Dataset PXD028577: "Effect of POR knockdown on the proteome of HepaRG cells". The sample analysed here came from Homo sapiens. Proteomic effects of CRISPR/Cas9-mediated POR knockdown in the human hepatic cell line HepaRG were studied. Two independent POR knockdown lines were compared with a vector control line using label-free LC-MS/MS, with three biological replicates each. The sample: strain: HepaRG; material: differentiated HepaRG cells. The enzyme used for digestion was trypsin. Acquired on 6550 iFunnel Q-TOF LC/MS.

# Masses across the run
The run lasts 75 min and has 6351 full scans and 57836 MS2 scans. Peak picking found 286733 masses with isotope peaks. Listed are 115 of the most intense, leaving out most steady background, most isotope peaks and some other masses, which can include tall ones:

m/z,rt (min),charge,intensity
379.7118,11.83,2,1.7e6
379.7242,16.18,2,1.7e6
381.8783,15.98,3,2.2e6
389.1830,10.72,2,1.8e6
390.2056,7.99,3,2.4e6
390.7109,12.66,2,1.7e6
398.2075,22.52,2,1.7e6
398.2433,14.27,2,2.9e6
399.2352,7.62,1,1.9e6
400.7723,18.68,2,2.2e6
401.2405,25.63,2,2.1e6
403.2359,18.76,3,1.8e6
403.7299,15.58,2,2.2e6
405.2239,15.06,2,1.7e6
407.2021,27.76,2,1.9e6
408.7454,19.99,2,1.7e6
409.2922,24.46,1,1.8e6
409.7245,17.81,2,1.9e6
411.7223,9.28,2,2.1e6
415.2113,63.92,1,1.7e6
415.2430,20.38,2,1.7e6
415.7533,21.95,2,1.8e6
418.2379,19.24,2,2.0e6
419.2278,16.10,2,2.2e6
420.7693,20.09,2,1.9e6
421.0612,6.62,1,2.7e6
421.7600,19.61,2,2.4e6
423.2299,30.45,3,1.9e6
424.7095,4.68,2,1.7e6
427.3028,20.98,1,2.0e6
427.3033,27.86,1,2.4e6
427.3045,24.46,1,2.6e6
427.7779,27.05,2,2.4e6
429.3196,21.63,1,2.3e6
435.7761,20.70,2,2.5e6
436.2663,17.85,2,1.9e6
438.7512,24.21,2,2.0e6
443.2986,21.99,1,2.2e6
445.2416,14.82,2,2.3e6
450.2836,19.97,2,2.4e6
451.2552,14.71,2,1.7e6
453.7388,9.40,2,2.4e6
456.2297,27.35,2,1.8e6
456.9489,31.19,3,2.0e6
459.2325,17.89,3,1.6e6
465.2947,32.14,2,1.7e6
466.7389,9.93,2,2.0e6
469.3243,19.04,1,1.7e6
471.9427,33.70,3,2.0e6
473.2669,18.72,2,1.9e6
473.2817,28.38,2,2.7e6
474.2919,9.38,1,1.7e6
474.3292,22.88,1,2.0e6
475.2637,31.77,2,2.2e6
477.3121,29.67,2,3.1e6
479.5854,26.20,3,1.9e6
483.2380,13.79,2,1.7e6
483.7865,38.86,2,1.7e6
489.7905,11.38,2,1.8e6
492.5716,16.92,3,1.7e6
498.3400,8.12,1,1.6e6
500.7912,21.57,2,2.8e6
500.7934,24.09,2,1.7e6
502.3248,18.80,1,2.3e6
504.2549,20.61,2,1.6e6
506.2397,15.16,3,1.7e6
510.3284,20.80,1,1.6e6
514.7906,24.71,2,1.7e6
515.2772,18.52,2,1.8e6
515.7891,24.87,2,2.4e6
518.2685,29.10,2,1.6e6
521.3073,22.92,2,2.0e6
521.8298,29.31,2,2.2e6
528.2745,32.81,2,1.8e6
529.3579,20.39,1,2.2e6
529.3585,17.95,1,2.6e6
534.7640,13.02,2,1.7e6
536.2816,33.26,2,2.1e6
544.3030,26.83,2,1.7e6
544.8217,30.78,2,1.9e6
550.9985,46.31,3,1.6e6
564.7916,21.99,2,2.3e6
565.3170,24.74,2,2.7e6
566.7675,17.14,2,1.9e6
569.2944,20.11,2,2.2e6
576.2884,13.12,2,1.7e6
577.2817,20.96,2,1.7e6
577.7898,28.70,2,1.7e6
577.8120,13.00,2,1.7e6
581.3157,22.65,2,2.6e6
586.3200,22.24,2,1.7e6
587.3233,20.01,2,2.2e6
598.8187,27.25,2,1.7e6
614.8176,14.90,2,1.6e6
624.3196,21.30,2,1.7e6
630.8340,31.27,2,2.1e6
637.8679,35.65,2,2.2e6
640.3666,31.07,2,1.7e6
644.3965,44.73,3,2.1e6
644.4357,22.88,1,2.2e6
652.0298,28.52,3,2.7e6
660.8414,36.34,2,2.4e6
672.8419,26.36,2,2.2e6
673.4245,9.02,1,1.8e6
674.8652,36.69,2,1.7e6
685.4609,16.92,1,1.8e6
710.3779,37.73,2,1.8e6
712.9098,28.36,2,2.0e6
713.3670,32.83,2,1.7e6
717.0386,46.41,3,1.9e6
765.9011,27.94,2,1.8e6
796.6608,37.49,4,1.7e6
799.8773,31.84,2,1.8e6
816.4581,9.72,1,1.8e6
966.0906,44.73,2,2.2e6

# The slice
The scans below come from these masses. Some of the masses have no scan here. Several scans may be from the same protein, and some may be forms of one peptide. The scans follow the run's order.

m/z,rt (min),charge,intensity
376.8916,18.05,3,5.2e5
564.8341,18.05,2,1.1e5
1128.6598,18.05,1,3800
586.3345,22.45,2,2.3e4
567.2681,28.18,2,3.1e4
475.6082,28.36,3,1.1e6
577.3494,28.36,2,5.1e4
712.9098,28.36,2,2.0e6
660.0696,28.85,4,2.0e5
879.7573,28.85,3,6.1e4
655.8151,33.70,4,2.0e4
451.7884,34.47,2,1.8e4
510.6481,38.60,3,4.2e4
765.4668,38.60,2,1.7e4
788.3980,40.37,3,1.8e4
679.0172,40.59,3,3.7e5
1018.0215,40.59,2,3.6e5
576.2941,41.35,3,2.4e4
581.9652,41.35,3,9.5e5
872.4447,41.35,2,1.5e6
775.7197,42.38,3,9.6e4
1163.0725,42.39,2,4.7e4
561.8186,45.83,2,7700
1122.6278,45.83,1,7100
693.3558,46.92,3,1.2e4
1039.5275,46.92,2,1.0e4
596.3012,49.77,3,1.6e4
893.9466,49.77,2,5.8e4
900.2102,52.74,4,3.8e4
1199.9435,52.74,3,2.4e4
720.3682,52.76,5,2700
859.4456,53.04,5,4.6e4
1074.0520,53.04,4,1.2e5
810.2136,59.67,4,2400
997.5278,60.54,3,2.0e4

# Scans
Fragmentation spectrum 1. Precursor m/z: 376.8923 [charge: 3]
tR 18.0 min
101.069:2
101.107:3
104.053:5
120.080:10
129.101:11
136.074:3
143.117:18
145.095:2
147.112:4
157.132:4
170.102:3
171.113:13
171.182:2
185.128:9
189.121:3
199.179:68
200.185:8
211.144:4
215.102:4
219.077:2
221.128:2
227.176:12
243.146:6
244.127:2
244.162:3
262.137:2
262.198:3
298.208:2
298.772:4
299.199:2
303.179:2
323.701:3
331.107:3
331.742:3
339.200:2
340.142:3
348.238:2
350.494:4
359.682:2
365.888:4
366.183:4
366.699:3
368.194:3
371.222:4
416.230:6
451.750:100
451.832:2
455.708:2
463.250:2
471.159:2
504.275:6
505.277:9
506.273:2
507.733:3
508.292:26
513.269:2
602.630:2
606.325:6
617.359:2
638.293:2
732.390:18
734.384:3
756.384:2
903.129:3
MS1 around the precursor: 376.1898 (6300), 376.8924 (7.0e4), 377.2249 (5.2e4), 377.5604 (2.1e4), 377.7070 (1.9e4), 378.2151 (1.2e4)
Match: IIAVDINKDK
Match confidence: 99%
Identified fragments: 101.107: imm K, 129.101: y1-H2O, 143.117: AV-CO internal, 147.112: y1, 157.132: IA-CO internal, 171.113: AV internal, 185.128: IA internal, 199.179: a2, 215.102: VD internal, 227.176: b2, 243.146: NK internal, 244.127: y2-H2O, 262.137: y2, 298.208: b3, 366.699: y6++, 371.222: precursor-NH3+++, 416.230: y7++, 451.750: y8++, 504.275: y4, 508.292: y9++, 617.359: y5, 732.390: y6

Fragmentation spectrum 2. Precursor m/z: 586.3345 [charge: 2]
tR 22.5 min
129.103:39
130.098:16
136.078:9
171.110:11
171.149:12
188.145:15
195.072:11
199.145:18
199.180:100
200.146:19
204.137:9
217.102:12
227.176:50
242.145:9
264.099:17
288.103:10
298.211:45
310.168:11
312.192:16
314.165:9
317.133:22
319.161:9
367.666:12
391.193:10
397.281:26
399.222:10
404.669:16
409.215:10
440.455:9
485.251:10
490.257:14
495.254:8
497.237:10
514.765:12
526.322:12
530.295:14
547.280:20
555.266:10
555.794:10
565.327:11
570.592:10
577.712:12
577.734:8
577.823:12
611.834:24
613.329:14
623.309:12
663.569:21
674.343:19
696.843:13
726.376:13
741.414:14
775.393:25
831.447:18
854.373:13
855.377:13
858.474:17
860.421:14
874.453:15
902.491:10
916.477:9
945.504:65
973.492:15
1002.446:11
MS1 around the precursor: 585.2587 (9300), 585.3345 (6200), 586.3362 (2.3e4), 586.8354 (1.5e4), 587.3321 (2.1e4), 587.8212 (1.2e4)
Match: IIAVDINK(carb)DK
Match confidence: 30%
Identified fragments: 129.103: y1-H2O, 199.180: a2, 227.176: b2, 298.211: b3, 397.281: b4, 399.222: IAVD internal, 547.280: y4, 577.823: precursor-NH3++, 775.393: y6, 874.453: y7, 945.504: y8

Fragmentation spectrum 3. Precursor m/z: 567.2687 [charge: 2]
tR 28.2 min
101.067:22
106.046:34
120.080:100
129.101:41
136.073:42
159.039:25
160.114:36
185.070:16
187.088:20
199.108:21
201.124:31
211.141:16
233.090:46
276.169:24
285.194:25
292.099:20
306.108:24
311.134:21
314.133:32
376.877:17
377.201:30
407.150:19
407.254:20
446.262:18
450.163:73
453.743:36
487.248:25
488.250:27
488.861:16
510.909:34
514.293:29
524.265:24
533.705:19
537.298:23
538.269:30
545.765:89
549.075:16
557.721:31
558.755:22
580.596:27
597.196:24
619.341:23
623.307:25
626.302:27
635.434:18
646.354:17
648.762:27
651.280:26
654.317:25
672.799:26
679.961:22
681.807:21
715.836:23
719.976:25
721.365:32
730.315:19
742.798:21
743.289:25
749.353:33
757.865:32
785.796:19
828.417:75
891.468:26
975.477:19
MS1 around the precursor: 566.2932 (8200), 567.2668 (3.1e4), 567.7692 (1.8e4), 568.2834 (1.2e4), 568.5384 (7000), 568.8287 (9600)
Match: (carb)-DFGSFDKFK
Match confidence: 80%
Identified fragments: 120.080: imm F, 129.101: y1-H2O, 159.039: b1, 276.169: y2-H2O, 306.108: b2, 377.201: y6-H2O++, 407.150: GSFD internal, 450.163: b4, 488.250: y8++, 537.298: y4, 558.755: precursor-NH3++, 828.417: y7, 975.477: y8

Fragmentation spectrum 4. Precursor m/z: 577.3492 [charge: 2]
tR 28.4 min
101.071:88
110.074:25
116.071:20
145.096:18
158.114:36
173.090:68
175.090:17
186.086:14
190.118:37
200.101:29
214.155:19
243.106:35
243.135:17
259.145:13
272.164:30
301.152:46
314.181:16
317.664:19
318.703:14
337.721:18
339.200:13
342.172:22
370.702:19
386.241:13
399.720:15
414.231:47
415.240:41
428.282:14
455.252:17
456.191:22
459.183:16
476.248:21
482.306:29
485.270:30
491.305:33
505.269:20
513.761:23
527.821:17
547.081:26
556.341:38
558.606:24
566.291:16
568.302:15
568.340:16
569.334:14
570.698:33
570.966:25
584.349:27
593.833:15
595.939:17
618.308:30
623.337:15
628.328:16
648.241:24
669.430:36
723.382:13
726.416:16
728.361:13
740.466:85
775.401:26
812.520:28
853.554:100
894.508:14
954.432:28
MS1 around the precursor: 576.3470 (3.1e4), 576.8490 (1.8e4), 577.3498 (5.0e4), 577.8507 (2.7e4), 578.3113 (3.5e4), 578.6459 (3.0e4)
Match: TAQIALQPALK
Match confidence: 99%
Identified fragments: 101.071: imm Q, 145.096: a2, 173.090: b2, 301.152: b3, 339.200: LQP internal, 386.241: a4, 414.231: b4, 428.282: y4, 485.270: b5, 491.305: y9++, 556.341: y5, 568.340: precursor-H2O++, 669.430: y6, 726.416: b7, 740.466: y7, 853.554: y8, 894.508: b9

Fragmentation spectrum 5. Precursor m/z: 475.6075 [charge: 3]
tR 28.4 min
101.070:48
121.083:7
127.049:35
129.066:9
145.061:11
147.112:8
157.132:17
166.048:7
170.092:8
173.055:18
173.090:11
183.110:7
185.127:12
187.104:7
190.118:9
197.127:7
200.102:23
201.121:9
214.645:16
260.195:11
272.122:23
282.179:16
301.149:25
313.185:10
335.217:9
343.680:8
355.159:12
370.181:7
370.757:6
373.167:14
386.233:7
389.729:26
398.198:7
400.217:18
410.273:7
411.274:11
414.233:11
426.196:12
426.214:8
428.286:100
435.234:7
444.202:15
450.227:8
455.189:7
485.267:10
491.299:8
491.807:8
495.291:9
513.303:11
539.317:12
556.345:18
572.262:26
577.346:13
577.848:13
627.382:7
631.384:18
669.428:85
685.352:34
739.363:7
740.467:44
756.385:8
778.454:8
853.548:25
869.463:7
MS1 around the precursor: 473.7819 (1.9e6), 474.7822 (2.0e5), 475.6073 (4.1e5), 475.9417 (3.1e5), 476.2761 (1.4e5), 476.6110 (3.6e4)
Compared with scan 4, the neutral mass is about 271.12 Da heavier. The two peak together, so the shorter may have broken off the longer in the ion source. Recurring here: scan 4's y4, y5, y6, y7, y8 and y9++. Shifted by that mass: that scan's b2 to 444.202 (b5 here), b3 to 572.262 (b6 here), b4 to 685.352 (b7 here), b5 to 756.385 (b8 here).
Match: GDVTAQIALQPALK
Match confidence: 99%
Identified fragments: 101.070: imm Q, 145.061: a2, 147.112: y1, 157.132: IA-CO internal, 173.055: b2, 173.090: TA internal, 183.110: VT-H2O internal, 185.127: IA internal, 200.102: AQ internal, 201.121: VT internal, 214.645: y4++, 260.195: y2, 272.122: b3, 282.179: PAL internal, 301.149: TAQ internal, 313.185: AQI internal, 335.217: y6++, 355.159: b4-H2O, 373.167: b4, 400.217: VTAQ internal, 410.273: y4-H2O, 414.233: TAQI internal, 426.196: b5-H2O, 428.286: y4, 444.202: b5, 491.299: y9++, 539.317: y5-NH3, 556.345: y5, 572.262: b6, 577.346: y11++, 577.848: y11++ isotope, 669.428: y6, 685.352: b7, 739.363: b8-NH3, 740.467: y7, 756.385: b8, 853.548: y8, 869.463: b9

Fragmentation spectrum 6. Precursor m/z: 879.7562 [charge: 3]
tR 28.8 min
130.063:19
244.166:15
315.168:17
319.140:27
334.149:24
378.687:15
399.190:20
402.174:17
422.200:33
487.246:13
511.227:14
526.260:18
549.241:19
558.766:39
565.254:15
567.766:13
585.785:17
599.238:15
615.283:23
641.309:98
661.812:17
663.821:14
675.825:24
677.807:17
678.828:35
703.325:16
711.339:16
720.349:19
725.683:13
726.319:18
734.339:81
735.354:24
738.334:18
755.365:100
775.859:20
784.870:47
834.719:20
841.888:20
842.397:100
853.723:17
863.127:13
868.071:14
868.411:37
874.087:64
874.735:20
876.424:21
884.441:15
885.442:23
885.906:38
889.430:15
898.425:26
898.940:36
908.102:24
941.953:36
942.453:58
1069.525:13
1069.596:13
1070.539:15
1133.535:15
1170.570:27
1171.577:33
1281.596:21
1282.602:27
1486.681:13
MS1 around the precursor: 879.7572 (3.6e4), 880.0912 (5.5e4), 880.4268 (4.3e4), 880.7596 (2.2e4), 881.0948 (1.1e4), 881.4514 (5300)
Match: FNGGGHINHSIFWTNLSPNGGGEPK
Match confidence: 99%
Identified fragments: 244.166: y2, 319.140: b3, 399.190: b8++, 402.174: WTN internal, 487.246: y5, 511.227: b10++, 526.260: y6-H2O, 549.241: FWTN internal, 558.766: b11-H2O++, 567.766: b11++, 585.785: y12++, 641.309: b12++, 678.828: y13++, 734.339: b13++, 738.334: y8-NH3, 755.365: y8, 775.859: b14-H2O++, 784.870: b14++, 841.888: b15++, 842.397: y9, 874.087: precursor-NH3+++, 889.430: b16-H2O++, 898.425: b16++, 941.953: b17++, 942.453: b17++ isotope, 1069.525: y11, 1170.570: y12, 1171.577: y12 isotope, 1281.596: b12, 1282.602: b12 isotope, 1486.681: y14-NH3

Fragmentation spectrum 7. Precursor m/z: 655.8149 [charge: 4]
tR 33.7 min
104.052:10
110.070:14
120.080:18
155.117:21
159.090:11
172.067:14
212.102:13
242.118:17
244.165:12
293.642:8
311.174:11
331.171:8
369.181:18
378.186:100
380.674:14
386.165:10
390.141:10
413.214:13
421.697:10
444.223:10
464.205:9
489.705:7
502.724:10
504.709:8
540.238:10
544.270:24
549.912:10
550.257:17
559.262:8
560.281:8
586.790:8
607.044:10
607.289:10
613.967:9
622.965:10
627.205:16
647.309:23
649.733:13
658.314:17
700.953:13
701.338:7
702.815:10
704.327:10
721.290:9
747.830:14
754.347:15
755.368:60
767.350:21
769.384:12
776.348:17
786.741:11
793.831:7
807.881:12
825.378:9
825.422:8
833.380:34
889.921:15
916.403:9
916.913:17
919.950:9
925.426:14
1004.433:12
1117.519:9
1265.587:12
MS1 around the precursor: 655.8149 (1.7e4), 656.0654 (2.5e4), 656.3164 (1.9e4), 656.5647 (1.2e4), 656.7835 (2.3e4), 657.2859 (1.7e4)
Match: FN(-nh3)GGGHINHSIFWTNLSPNGGGEPK
Match confidence: 20%
Competing matches: FNGGGHIN(-nh3)HSIFWTNLSPNGGGEPK - 20%
The site of the modification is ambiguous.
Identified fragments (top candidate): 110.070: imm H, 120.080: imm F, 159.090: imm W, 212.102: PN internal, 244.165: y2, 369.181: y8-H2O++, 378.186: y8++, 421.697: y9++, 502.724: b10++, 544.270: y6, 550.257: b11-H2O++, 559.262: b11++, 658.314: y7, 755.368: y8, 767.350: b14-H2O++, 776.348: b14++, 825.378: b24+++, 833.380: b15++, 889.921: b16++, 1004.433: b10, 1117.519: b11

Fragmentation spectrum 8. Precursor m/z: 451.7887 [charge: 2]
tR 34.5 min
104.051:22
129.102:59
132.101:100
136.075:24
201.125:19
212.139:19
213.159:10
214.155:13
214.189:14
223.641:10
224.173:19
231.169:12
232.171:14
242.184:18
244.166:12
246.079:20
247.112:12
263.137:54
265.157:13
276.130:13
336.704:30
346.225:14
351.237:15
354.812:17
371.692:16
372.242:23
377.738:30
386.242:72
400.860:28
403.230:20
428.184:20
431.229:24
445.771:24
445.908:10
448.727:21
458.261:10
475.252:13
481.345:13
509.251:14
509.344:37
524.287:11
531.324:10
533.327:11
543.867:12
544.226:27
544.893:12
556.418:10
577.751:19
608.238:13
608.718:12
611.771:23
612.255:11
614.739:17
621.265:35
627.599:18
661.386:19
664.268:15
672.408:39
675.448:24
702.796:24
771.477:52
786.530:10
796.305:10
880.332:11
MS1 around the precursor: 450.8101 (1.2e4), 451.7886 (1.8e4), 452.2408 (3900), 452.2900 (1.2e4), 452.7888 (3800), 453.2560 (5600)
Match: KIPGIYVL
Match confidence: 85%
Identified fragments: 132.101: y1, 136.075: imm Y, 213.159: y2-H2O, 214.189: a2, 224.173: b2-H2O, 231.169: y2, 242.184: b2, 336.704: b6++, 386.242: b7++, 481.345: a5, 509.344: b5, 661.386: y6, 672.408: b6, 771.477: b7

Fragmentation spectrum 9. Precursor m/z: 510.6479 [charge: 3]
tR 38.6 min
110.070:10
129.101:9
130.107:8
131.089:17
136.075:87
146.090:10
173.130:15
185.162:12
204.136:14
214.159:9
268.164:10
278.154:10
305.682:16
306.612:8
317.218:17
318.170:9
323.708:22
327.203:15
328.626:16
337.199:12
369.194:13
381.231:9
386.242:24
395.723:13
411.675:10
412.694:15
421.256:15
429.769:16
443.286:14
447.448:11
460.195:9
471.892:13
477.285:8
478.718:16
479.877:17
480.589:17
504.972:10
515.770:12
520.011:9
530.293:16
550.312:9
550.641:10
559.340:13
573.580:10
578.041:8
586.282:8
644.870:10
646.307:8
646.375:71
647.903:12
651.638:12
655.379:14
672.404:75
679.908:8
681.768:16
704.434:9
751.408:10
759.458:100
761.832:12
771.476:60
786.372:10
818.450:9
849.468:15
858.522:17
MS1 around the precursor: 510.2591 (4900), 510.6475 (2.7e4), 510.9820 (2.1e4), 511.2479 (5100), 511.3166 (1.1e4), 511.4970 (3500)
Against scan 8, this peptide measures about 627.36 Da heavier. Recurring here: scan 8's b6, b7 and b7++. Shifted by that mass: scan 8's y1 to 759.458 (y7 here), y2 to 858.522 (y8 here).
Match: KIPGIYVLSLEIGK
Match confidence: 99%
Identified fragments: 129.101: y1-H2O, 136.075: imm Y, 204.136: y2, 268.164: IPG internal, 317.218: y3, 386.242: b7++, 421.256: y8-NH3++, 429.769: y8++, 477.285: b9-H2O++, 504.972: precursor-NH3+++, 530.293: PGIYV internal, 559.340: y5, 644.870: y12++, 646.375: y6, 655.379: b6-NH3, 672.404: b6, 759.458: y7, 771.476: b7, 858.522: y8

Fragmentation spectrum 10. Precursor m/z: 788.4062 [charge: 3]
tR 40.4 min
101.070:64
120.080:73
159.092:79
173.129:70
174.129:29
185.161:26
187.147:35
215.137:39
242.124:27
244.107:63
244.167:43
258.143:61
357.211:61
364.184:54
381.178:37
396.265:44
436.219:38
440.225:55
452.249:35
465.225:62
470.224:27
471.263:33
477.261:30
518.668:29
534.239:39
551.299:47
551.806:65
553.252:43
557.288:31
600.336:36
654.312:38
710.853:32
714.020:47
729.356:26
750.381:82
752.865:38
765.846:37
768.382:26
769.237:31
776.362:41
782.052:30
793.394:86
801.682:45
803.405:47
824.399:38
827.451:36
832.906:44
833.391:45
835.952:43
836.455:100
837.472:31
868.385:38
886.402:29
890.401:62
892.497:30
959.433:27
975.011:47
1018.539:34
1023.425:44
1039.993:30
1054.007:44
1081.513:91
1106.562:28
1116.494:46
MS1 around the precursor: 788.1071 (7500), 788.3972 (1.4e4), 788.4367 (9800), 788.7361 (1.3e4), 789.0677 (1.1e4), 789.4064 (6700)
Match: LTAASVGVQGSGWGWLGFNK(carb)ER
Match confidence: 30%
Identified fragments: 101.070: imm Q, 120.080: imm F, 159.092: imm W, 187.147: a2, 215.137: b2, 357.211: b4, 600.336: b7, 776.362: y6-NH3, 793.394: y6, 824.399: y14-NH3++, 827.451: b9, 832.906: y14++

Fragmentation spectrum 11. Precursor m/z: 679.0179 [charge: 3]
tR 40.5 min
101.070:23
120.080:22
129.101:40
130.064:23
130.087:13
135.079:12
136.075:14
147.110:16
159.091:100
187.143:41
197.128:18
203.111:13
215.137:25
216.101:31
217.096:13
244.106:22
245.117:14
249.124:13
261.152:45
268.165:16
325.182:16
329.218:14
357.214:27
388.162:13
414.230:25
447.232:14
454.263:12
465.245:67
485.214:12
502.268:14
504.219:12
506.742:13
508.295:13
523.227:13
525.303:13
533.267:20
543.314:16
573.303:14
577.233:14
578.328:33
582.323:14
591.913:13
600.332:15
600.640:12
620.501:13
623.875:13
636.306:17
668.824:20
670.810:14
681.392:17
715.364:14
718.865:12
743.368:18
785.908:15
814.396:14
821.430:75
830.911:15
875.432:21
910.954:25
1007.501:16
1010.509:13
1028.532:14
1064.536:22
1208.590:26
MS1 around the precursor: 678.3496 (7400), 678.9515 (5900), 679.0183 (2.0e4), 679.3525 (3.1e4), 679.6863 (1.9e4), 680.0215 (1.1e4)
Match: LTAASVGVQGSGWGWLGFNK
Match confidence: 99%
Identified fragments: 101.070: imm Q, 120.080: imm F, 129.101: y1-H2O, 130.087: y1-NH3, 159.091: imm W, 187.143: a2, 197.128: b2-H2O, 215.137: b2, 244.106: GW internal, 261.152: y2, 268.165: b3-H2O, 329.218: a4, 357.214: b4, 388.162: GSGW internal, 447.232: y4-H2O, 465.245: y4, 525.303: b6-H2O, 543.314: b6, 578.328: y5, 582.323: b7-H2O, 600.332: b7, 668.824: y12++, 681.392: b8-H2O, 821.430: y7, 830.911: y16-H2O++, 875.432: y17++, 910.954: y18++, 1007.501: y8, 1010.509: b12-H2O, 1028.532: b12, 1064.536: y9, 1208.590: y11

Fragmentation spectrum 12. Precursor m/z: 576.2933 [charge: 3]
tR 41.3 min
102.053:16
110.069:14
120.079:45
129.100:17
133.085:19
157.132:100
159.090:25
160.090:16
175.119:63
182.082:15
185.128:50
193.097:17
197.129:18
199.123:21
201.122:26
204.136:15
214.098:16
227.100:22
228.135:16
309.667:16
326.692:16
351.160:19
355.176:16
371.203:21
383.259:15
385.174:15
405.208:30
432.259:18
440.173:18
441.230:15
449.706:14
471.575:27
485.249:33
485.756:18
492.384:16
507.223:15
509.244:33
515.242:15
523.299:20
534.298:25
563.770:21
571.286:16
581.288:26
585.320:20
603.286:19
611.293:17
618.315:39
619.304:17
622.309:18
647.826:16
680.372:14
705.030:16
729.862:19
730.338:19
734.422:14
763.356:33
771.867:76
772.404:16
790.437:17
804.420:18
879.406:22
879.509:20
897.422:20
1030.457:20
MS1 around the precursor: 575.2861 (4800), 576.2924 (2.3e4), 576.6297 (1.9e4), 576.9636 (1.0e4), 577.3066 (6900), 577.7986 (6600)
Match: AIWNVIN(-nh3)WENVTER
Match confidence: 30%
Identified fragments: 102.053: imm E, 157.132: a2, 159.090: imm W, 175.119: y1, 185.128: b2, 309.667: y5++, 371.203: b3, 405.208: y3, 485.249: b4, 507.223: y8-NH3++, 618.315: y5, 680.372: b6-NH3, 730.338: y6-NH3, 763.356: y12-NH3++, 771.867: y12++, 1030.457: y8

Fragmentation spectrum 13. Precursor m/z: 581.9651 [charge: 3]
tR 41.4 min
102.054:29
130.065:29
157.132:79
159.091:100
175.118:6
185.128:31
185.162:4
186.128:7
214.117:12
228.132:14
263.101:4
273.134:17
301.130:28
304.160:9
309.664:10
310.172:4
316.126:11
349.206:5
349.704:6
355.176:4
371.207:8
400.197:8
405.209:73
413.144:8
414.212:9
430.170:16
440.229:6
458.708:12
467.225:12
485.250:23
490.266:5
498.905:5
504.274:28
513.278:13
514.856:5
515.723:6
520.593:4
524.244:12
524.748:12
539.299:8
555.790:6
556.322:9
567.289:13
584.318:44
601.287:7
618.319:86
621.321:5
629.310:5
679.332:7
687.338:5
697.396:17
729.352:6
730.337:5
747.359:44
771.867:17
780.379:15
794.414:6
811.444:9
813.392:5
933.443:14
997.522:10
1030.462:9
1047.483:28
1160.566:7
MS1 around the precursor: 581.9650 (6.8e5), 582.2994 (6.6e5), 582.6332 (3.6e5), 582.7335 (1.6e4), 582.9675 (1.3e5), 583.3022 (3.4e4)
Match: AIWNVINWENVTER
Match confidence: 99%
Identified fragments: 102.054: imm E, 157.132: a2, 159.091: imm W, 175.118: y1, 185.128: b2, 214.117: NV internal, 228.132: IN internal, 273.134: WN-CO internal, 301.130: WN internal, 304.160: y2, 309.664: y5++, 316.126: WE internal, 371.207: b3, 400.197: WNV internal, 405.209: y3, 414.212: IWN internal, 430.170: NWE internal, 458.708: y7-NH3++, 467.225: y7++, 485.250: b4, 504.274: y4, 513.278: IWNV internal, 515.723: y8-NH3++, 520.593: y12+++, 524.244: y8++, 524.748: y8++ isotope, 556.322: a5, 567.289: b5-NH3, 584.318: b5, 601.287: y5-NH3, 618.319: y5, 621.321: y10-H2O++, 687.338: y11++, 697.396: b6, 729.352: y6-H2O, 730.337: y6-NH3, 747.359: y6, 771.867: y12-NH3++, 780.379: y12++, 794.414: b7-NH3, 811.444: b7, 933.443: y7, 997.522: b8, 1030.462: y8-NH3, 1047.483: y8, 1160.566: y9

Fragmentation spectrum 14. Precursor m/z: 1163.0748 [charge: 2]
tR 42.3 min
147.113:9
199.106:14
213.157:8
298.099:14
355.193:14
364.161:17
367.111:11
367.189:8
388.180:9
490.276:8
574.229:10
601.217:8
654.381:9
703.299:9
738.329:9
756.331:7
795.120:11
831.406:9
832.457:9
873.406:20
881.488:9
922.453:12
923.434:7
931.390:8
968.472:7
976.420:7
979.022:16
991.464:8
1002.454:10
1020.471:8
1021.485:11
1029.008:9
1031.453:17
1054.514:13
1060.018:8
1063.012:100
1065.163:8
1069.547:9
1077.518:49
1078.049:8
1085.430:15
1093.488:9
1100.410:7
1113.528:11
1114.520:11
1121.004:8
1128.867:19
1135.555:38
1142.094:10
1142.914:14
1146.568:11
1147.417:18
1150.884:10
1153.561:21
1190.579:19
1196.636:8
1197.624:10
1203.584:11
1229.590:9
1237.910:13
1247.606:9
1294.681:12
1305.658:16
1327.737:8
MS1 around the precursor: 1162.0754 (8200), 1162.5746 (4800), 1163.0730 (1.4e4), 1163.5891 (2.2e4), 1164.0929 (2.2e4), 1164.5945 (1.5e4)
Match: VTPGSTC(cam)AVFGLGGVGLSAVMGC(cam)K
Match confidence: 99%
Identified fragments: 147.113: y1, 199.106: TP internal, 355.193: b4, 364.161: y3, 574.229: PGSTC(cam)A internal, 703.299: b7, 756.331: b8-H2O, 873.406: b9, 922.453: y9, 1002.454: b10-H2O, 1020.471: b10, 1054.514: y22-NH3++, 1063.012: y22++, 1077.518: b11, 1113.528: y23++, 1135.555: y12, 1190.579: b12, 1229.590: b13-H2O, 1247.606: b13, 1305.658: y14

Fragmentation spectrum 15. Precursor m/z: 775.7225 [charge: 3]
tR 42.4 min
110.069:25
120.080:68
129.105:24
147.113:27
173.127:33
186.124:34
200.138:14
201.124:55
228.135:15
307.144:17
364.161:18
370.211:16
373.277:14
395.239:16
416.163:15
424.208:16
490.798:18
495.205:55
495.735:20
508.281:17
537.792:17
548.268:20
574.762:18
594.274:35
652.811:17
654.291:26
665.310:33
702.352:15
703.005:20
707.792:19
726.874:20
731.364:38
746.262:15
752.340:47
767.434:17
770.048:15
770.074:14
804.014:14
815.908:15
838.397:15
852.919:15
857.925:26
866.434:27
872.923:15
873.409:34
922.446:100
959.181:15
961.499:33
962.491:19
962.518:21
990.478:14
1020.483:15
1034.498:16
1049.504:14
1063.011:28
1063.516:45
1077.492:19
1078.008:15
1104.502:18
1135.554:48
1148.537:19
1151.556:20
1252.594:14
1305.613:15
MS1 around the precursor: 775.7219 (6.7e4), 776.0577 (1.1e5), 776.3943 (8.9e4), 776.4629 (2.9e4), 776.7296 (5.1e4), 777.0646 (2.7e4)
Same neutral mass as scan 14, at another charge and at about the same time. Shared peaks include that scan's b9, b10, y1, y3, y9, y12 and y22++.
Match: VTPGSTC(cam)AVFGLGGVGLSAVMGC(cam)K
Match confidence: 90%
Identified fragments: 120.080: imm F, 147.113: y1, 173.127: a2, 201.124: b2, 228.135: GLG internal, 307.144: y2, 364.161: y3, 424.208: y8-H2O++, 495.205: y4, 594.274: y5, 665.310: y6, 726.874: y15++, 752.340: y7, 770.048: precursor-NH3+++, 873.409: b9, 922.446: y9, 1020.483: b10, 1049.504: a11, 1063.011: y22++, 1063.516: y22++ isotope, 1077.492: b11, 1135.554: y12

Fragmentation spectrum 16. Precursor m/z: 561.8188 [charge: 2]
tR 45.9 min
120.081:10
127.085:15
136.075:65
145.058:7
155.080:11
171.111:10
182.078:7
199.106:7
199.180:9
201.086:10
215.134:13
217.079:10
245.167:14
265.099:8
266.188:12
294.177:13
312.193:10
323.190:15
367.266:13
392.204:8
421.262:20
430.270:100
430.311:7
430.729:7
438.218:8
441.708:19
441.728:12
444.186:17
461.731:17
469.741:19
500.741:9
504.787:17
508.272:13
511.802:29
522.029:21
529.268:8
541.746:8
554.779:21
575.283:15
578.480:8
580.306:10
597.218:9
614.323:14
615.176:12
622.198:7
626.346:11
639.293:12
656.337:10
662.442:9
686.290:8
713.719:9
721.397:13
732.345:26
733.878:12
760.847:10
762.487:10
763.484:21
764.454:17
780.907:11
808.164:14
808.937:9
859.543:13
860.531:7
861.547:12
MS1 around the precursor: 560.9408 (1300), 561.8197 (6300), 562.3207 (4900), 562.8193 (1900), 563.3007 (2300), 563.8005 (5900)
Match: (carb)-GYPTLLLFR
Match confidence: 85%
Identified fragments: 120.081: imm F, 136.075: imm Y, 312.193: PTL internal, 421.262: y7-H2O++, 430.270: y7++, 444.186: b4-H2O, 511.802: y8++, 575.283: b5, 762.487: y6, 859.543: y7

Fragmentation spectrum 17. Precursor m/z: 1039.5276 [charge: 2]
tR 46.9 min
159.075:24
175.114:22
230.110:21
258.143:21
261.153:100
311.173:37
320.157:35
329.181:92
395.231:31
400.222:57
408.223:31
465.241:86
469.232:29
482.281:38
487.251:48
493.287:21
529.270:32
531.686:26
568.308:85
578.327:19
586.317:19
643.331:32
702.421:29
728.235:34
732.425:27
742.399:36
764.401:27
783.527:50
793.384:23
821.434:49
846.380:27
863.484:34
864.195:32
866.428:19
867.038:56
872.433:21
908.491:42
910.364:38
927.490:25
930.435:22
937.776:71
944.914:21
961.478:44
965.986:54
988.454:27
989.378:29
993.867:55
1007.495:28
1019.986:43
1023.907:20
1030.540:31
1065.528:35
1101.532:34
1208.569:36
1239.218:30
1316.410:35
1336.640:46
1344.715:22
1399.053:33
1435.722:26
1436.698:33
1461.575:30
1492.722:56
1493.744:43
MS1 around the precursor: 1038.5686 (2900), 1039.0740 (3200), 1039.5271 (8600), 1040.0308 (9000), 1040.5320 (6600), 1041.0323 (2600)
Compared with scan 11, this peptide measures about 43.01 Da heavier. The peaks in common include scan 11's y2, y4, y5, y7, y8 and y11. Shifted by that mass: scan 11's b2 to 258.143, b4 to 400.222, b6 to 586.317, b7 to 643.331.
Match: (carb)-LTAASVGVQGSGWGWLGFNK
Match confidence: 90%
Identified fragments: 159.075: AS internal, 258.143: b2, 261.153: y2, 311.173: b3-H2O, 329.181: b3, 400.222: b4, 408.223: y3, 465.241: y4, 469.232: b5-H2O, 487.251: b5, 568.308: b6-H2O, 578.327: y5, 586.317: b6, 643.331: b7, 742.399: b8, 764.401: y6, 821.434: y7, 866.428: y17-H2O++, 927.490: b10, 961.478: y19++, 1007.495: y8, 1030.540: precursor-H2O++, 1208.569: y11, 1336.640: y12, 1435.722: y13, 1492.722: y14

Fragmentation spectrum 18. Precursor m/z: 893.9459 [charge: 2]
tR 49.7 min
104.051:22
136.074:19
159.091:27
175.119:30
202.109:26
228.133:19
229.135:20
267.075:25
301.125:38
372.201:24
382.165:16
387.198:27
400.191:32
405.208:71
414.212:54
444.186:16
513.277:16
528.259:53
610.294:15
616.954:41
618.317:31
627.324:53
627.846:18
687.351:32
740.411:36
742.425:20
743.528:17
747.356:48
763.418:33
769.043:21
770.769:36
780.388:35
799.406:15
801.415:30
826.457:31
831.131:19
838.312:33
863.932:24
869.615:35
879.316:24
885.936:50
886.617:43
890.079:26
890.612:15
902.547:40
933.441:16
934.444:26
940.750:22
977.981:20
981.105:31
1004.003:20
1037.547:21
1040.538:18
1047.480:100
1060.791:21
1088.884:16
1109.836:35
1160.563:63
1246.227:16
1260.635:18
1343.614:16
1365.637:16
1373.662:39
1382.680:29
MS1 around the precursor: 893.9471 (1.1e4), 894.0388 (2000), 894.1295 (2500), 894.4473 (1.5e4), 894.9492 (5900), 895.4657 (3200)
Relative to scan 13, the neutral mass is about 43.00 Da heavier. Recurring here: scan 13's y3, y5, y6, y7, y8, y9, y11++ and y12++. Moved by the same mass: scan 13's b2 to 228.133, b3 to 414.212, b4 to 528.259, b5 to 627.324, b6 to 740.411.
Match: (carb)-AIWNVINWENVTER
Match confidence: 85%
Identified fragments: 159.091: imm W, 175.119: y1, 228.133: b2, 387.198: y3-H2O, 405.208: y3, 414.212: b3, 513.277: IWNV internal, 528.259: b4, 610.294: b5-NH3, 618.317: y5, 627.324: b5, 687.351: y11++, 740.411: b6, 747.356: y6, 780.388: y12++, 933.441: y7, 1040.538: b8, 1047.480: y8, 1160.563: y9, 1365.637: b11-NH3, 1373.662: y11, 1382.680: b11

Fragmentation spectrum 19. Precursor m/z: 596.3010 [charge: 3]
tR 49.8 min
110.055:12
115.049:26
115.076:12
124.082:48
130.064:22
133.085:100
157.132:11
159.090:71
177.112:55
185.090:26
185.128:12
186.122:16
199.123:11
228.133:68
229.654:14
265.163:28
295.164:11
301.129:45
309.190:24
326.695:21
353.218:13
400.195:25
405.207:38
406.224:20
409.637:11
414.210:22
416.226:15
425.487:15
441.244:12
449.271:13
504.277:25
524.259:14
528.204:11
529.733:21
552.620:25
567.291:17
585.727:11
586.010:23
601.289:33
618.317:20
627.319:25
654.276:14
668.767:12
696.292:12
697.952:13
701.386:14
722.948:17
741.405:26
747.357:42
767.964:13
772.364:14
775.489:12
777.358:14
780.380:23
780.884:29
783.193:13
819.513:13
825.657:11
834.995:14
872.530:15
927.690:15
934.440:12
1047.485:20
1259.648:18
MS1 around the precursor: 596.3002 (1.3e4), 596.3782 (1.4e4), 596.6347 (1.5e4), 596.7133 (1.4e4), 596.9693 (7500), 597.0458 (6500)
Same neutral mass as scan 18, in a different charge state and at about the same time. The peaks in common include scan 18's b2, b3, b5, y3, y5, y6, y8 and y12++.
Match: (carb)-AIWNVINWENVTER
Match confidence: 90%
Identified fragments: 115.049: b1, 159.090: imm W, 228.133: b2, 400.195: WNV internal, 405.207: y3, 414.210: b3, 441.244: NVIN internal, 504.277: y4, 601.289: y5-NH3, 618.317: y5, 627.319: b5, 747.357: y6, 780.380: y12++, 780.884: y12++ isotope, 1047.485: y8, 1259.648: y10

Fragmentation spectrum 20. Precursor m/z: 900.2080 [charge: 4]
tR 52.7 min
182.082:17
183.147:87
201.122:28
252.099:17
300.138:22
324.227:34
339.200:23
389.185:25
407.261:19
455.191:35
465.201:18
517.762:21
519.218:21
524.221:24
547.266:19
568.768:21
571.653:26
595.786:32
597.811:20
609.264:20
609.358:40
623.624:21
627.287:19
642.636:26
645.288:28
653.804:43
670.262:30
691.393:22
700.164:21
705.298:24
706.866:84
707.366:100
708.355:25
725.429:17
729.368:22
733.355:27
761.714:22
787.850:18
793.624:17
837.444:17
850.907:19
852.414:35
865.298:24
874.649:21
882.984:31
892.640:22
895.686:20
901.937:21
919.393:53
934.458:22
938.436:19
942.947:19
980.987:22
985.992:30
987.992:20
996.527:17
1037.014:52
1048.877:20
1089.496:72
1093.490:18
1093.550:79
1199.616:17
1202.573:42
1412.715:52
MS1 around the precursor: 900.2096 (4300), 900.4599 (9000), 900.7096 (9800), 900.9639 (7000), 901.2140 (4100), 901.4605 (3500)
Match: GHLQIAAC(cam)PNQDPLQGTTGLIPLLGIDVWEHAY
Match confidence: 90%
Identified fragments: 182.082: y1, 324.227: LIP internal, 339.200: PLQ internal, 519.218: y4, 524.221: WEHA internal, 595.786: b11++, 609.358: PLLGID internal, 691.393: b7, 705.298: y5, 706.866: y12++, 707.366: y12++ isotope, 850.907: b16++, 919.393: y7, 942.947: b18-H2O++, 1037.014: b20++, 1089.496: y9, 1093.550: b21++, 1202.573: y10, 1412.715: y12

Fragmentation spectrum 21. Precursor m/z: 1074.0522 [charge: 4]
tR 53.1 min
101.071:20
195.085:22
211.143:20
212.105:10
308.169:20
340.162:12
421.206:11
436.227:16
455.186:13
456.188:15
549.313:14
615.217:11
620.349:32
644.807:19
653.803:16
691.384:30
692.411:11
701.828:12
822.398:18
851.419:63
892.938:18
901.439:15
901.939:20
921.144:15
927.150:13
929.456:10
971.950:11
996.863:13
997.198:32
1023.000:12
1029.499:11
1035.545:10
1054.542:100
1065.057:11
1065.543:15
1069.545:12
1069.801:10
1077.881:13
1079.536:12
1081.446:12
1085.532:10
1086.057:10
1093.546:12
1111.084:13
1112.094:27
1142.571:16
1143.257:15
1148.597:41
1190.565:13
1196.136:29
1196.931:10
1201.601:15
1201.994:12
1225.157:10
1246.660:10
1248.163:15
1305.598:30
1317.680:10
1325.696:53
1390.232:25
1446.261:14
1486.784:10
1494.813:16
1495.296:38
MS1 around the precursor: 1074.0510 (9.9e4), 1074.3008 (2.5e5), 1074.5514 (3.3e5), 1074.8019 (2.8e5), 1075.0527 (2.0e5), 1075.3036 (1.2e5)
Compared with scan 20, the neutral mass is about 695.38 Da heavier. Shared peaks include scan 20's b7 and b21++. Shifted by that mass, divided by the ion's charge: that scan's y12++ to 1054.542 (y17++ here).
Match: GHLQIAAC(cam)PNQDPLQGTTGLIPLLGIDVWEHAYYLQYK
Match confidence: 90%
Identified fragments: 101.071: imm Q, 195.085: b2, 211.143: PL internal, 308.169: b3, 340.162: PNQ internal, 421.206: y3-NH3, 436.227: b4, 455.186: PNQD internal, 549.313: b5, 620.349: b6, 691.384: b7, 701.828: b13++, 822.398: b15++, 851.419: b8, 892.938: y14++, 901.439: b17++, 901.939: b17++ isotope, 971.950: b19-NH3++, 996.863: y26+++, 997.198: y26+++ isotope, 1054.542: y17++, 1069.545: precursor-H2O++++, 1069.801: precursor-NH3++++, 1077.881: y28+++, 1085.532: y8, 1093.546: b21++, 1111.084: y18++, 1190.565: b11, 1196.136: y20++, 1201.601: y31+++, 1246.660: y21++, 1305.598: b12, 1325.696: y23++, 1446.261: y25++, 1494.813: y26++

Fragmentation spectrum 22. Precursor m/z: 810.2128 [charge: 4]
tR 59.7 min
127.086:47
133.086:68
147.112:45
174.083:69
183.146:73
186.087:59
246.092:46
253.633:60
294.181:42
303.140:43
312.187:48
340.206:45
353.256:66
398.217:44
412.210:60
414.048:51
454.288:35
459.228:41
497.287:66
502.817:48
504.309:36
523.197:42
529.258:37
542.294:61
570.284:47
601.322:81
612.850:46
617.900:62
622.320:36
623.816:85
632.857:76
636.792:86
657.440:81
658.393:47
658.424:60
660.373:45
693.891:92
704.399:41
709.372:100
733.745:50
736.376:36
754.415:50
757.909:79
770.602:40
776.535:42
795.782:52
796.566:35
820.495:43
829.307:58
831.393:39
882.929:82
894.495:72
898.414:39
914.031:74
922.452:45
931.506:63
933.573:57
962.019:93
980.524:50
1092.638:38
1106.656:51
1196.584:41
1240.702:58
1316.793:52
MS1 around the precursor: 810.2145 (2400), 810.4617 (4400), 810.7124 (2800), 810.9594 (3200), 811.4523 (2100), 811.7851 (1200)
Match: unassigned

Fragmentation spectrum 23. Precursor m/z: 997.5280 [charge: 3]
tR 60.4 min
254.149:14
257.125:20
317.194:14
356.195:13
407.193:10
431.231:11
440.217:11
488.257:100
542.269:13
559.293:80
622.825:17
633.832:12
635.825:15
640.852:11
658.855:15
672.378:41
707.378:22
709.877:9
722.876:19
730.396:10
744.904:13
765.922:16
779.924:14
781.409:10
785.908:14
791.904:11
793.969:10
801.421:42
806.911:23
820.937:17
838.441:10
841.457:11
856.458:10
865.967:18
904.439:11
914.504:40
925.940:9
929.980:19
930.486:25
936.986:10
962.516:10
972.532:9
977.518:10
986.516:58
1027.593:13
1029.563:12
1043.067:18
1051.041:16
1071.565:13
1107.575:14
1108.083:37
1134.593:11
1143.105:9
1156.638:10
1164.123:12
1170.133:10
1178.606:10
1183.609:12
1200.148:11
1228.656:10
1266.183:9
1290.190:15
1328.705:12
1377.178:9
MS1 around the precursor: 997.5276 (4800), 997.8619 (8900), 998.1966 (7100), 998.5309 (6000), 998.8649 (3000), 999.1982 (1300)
Match: none found

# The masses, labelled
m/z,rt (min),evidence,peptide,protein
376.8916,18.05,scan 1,IIAVDINKDK,ADH1B (or a close relative)
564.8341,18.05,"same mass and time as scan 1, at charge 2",IIAVDINKDK,ADH1B (or a close relative)
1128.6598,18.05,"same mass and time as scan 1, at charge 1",IIAVDINKDK,ADH1B (or a close relative)
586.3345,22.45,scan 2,IIAVDINK(carb)DK (only a guess),"ADH1B (or a close relative), if the peptide is right"
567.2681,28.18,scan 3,(carb)-DFGSFDKFK (uncertain),"SOD2, if the peptide is right"
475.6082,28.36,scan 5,GDVTAQIALQPALK,SOD2
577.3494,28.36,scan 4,TAQIALQPALK,SOD2
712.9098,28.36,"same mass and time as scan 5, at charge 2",GDVTAQIALQPALK,SOD2
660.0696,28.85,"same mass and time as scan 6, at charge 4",FNGGGHINHSIFWTNLSPNGGGEPK,SOD2
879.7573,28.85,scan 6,FNGGGHINHSIFWTNLSPNGGGEPK,SOD2
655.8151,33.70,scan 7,FN(-nh3)GGGHINHSIFWTNLSPNGGGEPK (only a guess),"SOD2, if the peptide is right"
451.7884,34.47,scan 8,KIPGIYVL,PPT1
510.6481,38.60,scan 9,KIPGIYVLSLEIGK,PPT1
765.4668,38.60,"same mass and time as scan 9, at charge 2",KIPGIYVLSLEIGK,PPT1
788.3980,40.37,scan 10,LTAASVGVQGSGWGWLGFNK(carb)ER (only a guess),"SOD2, if the peptide is right"
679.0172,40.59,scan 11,LTAASVGVQGSGWGWLGFNK,SOD2
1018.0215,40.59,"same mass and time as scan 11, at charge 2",LTAASVGVQGSGWGWLGFNK,SOD2
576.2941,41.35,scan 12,AIWNVIN(-nh3)WENVTER (only a guess),"SOD2, if the peptide is right"
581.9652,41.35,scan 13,AIWNVINWENVTER,SOD2
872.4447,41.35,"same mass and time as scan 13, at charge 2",AIWNVINWENVTER,SOD2
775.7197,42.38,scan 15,VTPGSTC(cam)AVFGLGGVGLSAVMGC(cam)K,ADH1B (or a close relative)
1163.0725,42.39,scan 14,VTPGSTC(cam)AVFGLGGVGLSAVMGC(cam)K,ADH1B (or a close relative)
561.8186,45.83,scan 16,(carb)-GYPTLLLFR,TXNDC5
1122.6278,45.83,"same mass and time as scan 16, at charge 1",(carb)-GYPTLLLFR,TXNDC5
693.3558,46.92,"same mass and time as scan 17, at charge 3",(carb)-LTAASVGVQGSGWGWLGFNK,SOD2
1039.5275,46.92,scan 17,(carb)-LTAASVGVQGSGWGWLGFNK,SOD2
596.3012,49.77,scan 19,(carb)-AIWNVINWENVTER,SOD2
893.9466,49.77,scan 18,(carb)-AIWNVINWENVTER,SOD2
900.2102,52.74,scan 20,GHLQIAAC(cam)PNQDPLQGTTGLIPLLGIDVWEHAY,SOD2
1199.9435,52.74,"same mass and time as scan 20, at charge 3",GHLQIAAC(cam)PNQDPLQGTTGLIPLLGIDVWEHAY,SOD2
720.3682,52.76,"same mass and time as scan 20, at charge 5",GHLQIAAC(cam)PNQDPLQGTTGLIPLLGIDVWEHAY,SOD2
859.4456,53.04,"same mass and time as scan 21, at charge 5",GHLQIAAC(cam)PNQDPLQGTTGLIPLLGIDVWEHAYYLQYK,SOD2
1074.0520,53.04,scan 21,GHLQIAAC(cam)PNQDPLQGTTGLIPLLGIDVWEHAYYLQYK,SOD2
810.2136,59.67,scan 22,unknown,-
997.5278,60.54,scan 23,unknown,-

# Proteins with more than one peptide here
- Scans 1, 14 and 15: 2 peptides of All-trans-retinol dehydrogenase [NAD(+)] ADH1B (ADH1B, P00325). These scans cover residues 190-213 and 220-229 of its 375 residues. Each could also come from a close relative. Scan 2 may belong here too.
- Scans 4, 5, 6, 11, 13, 17, 18, 19, 20 and 21: 7 peptides of Superoxide dismutase [Mn], mitochondrial (SOD2, P04179). These scans cover residues 76-114, 135-154, 157-194 and 203-216 of its 222 residues. Scans 3, 7, 10 and 12 may belong here too.
- Scans 8 and 9: 2 peptides of Palmitoyl-protein thioesterase 1 (PPT1, P50897). These scans cover residues 61-74 of its 306 residues.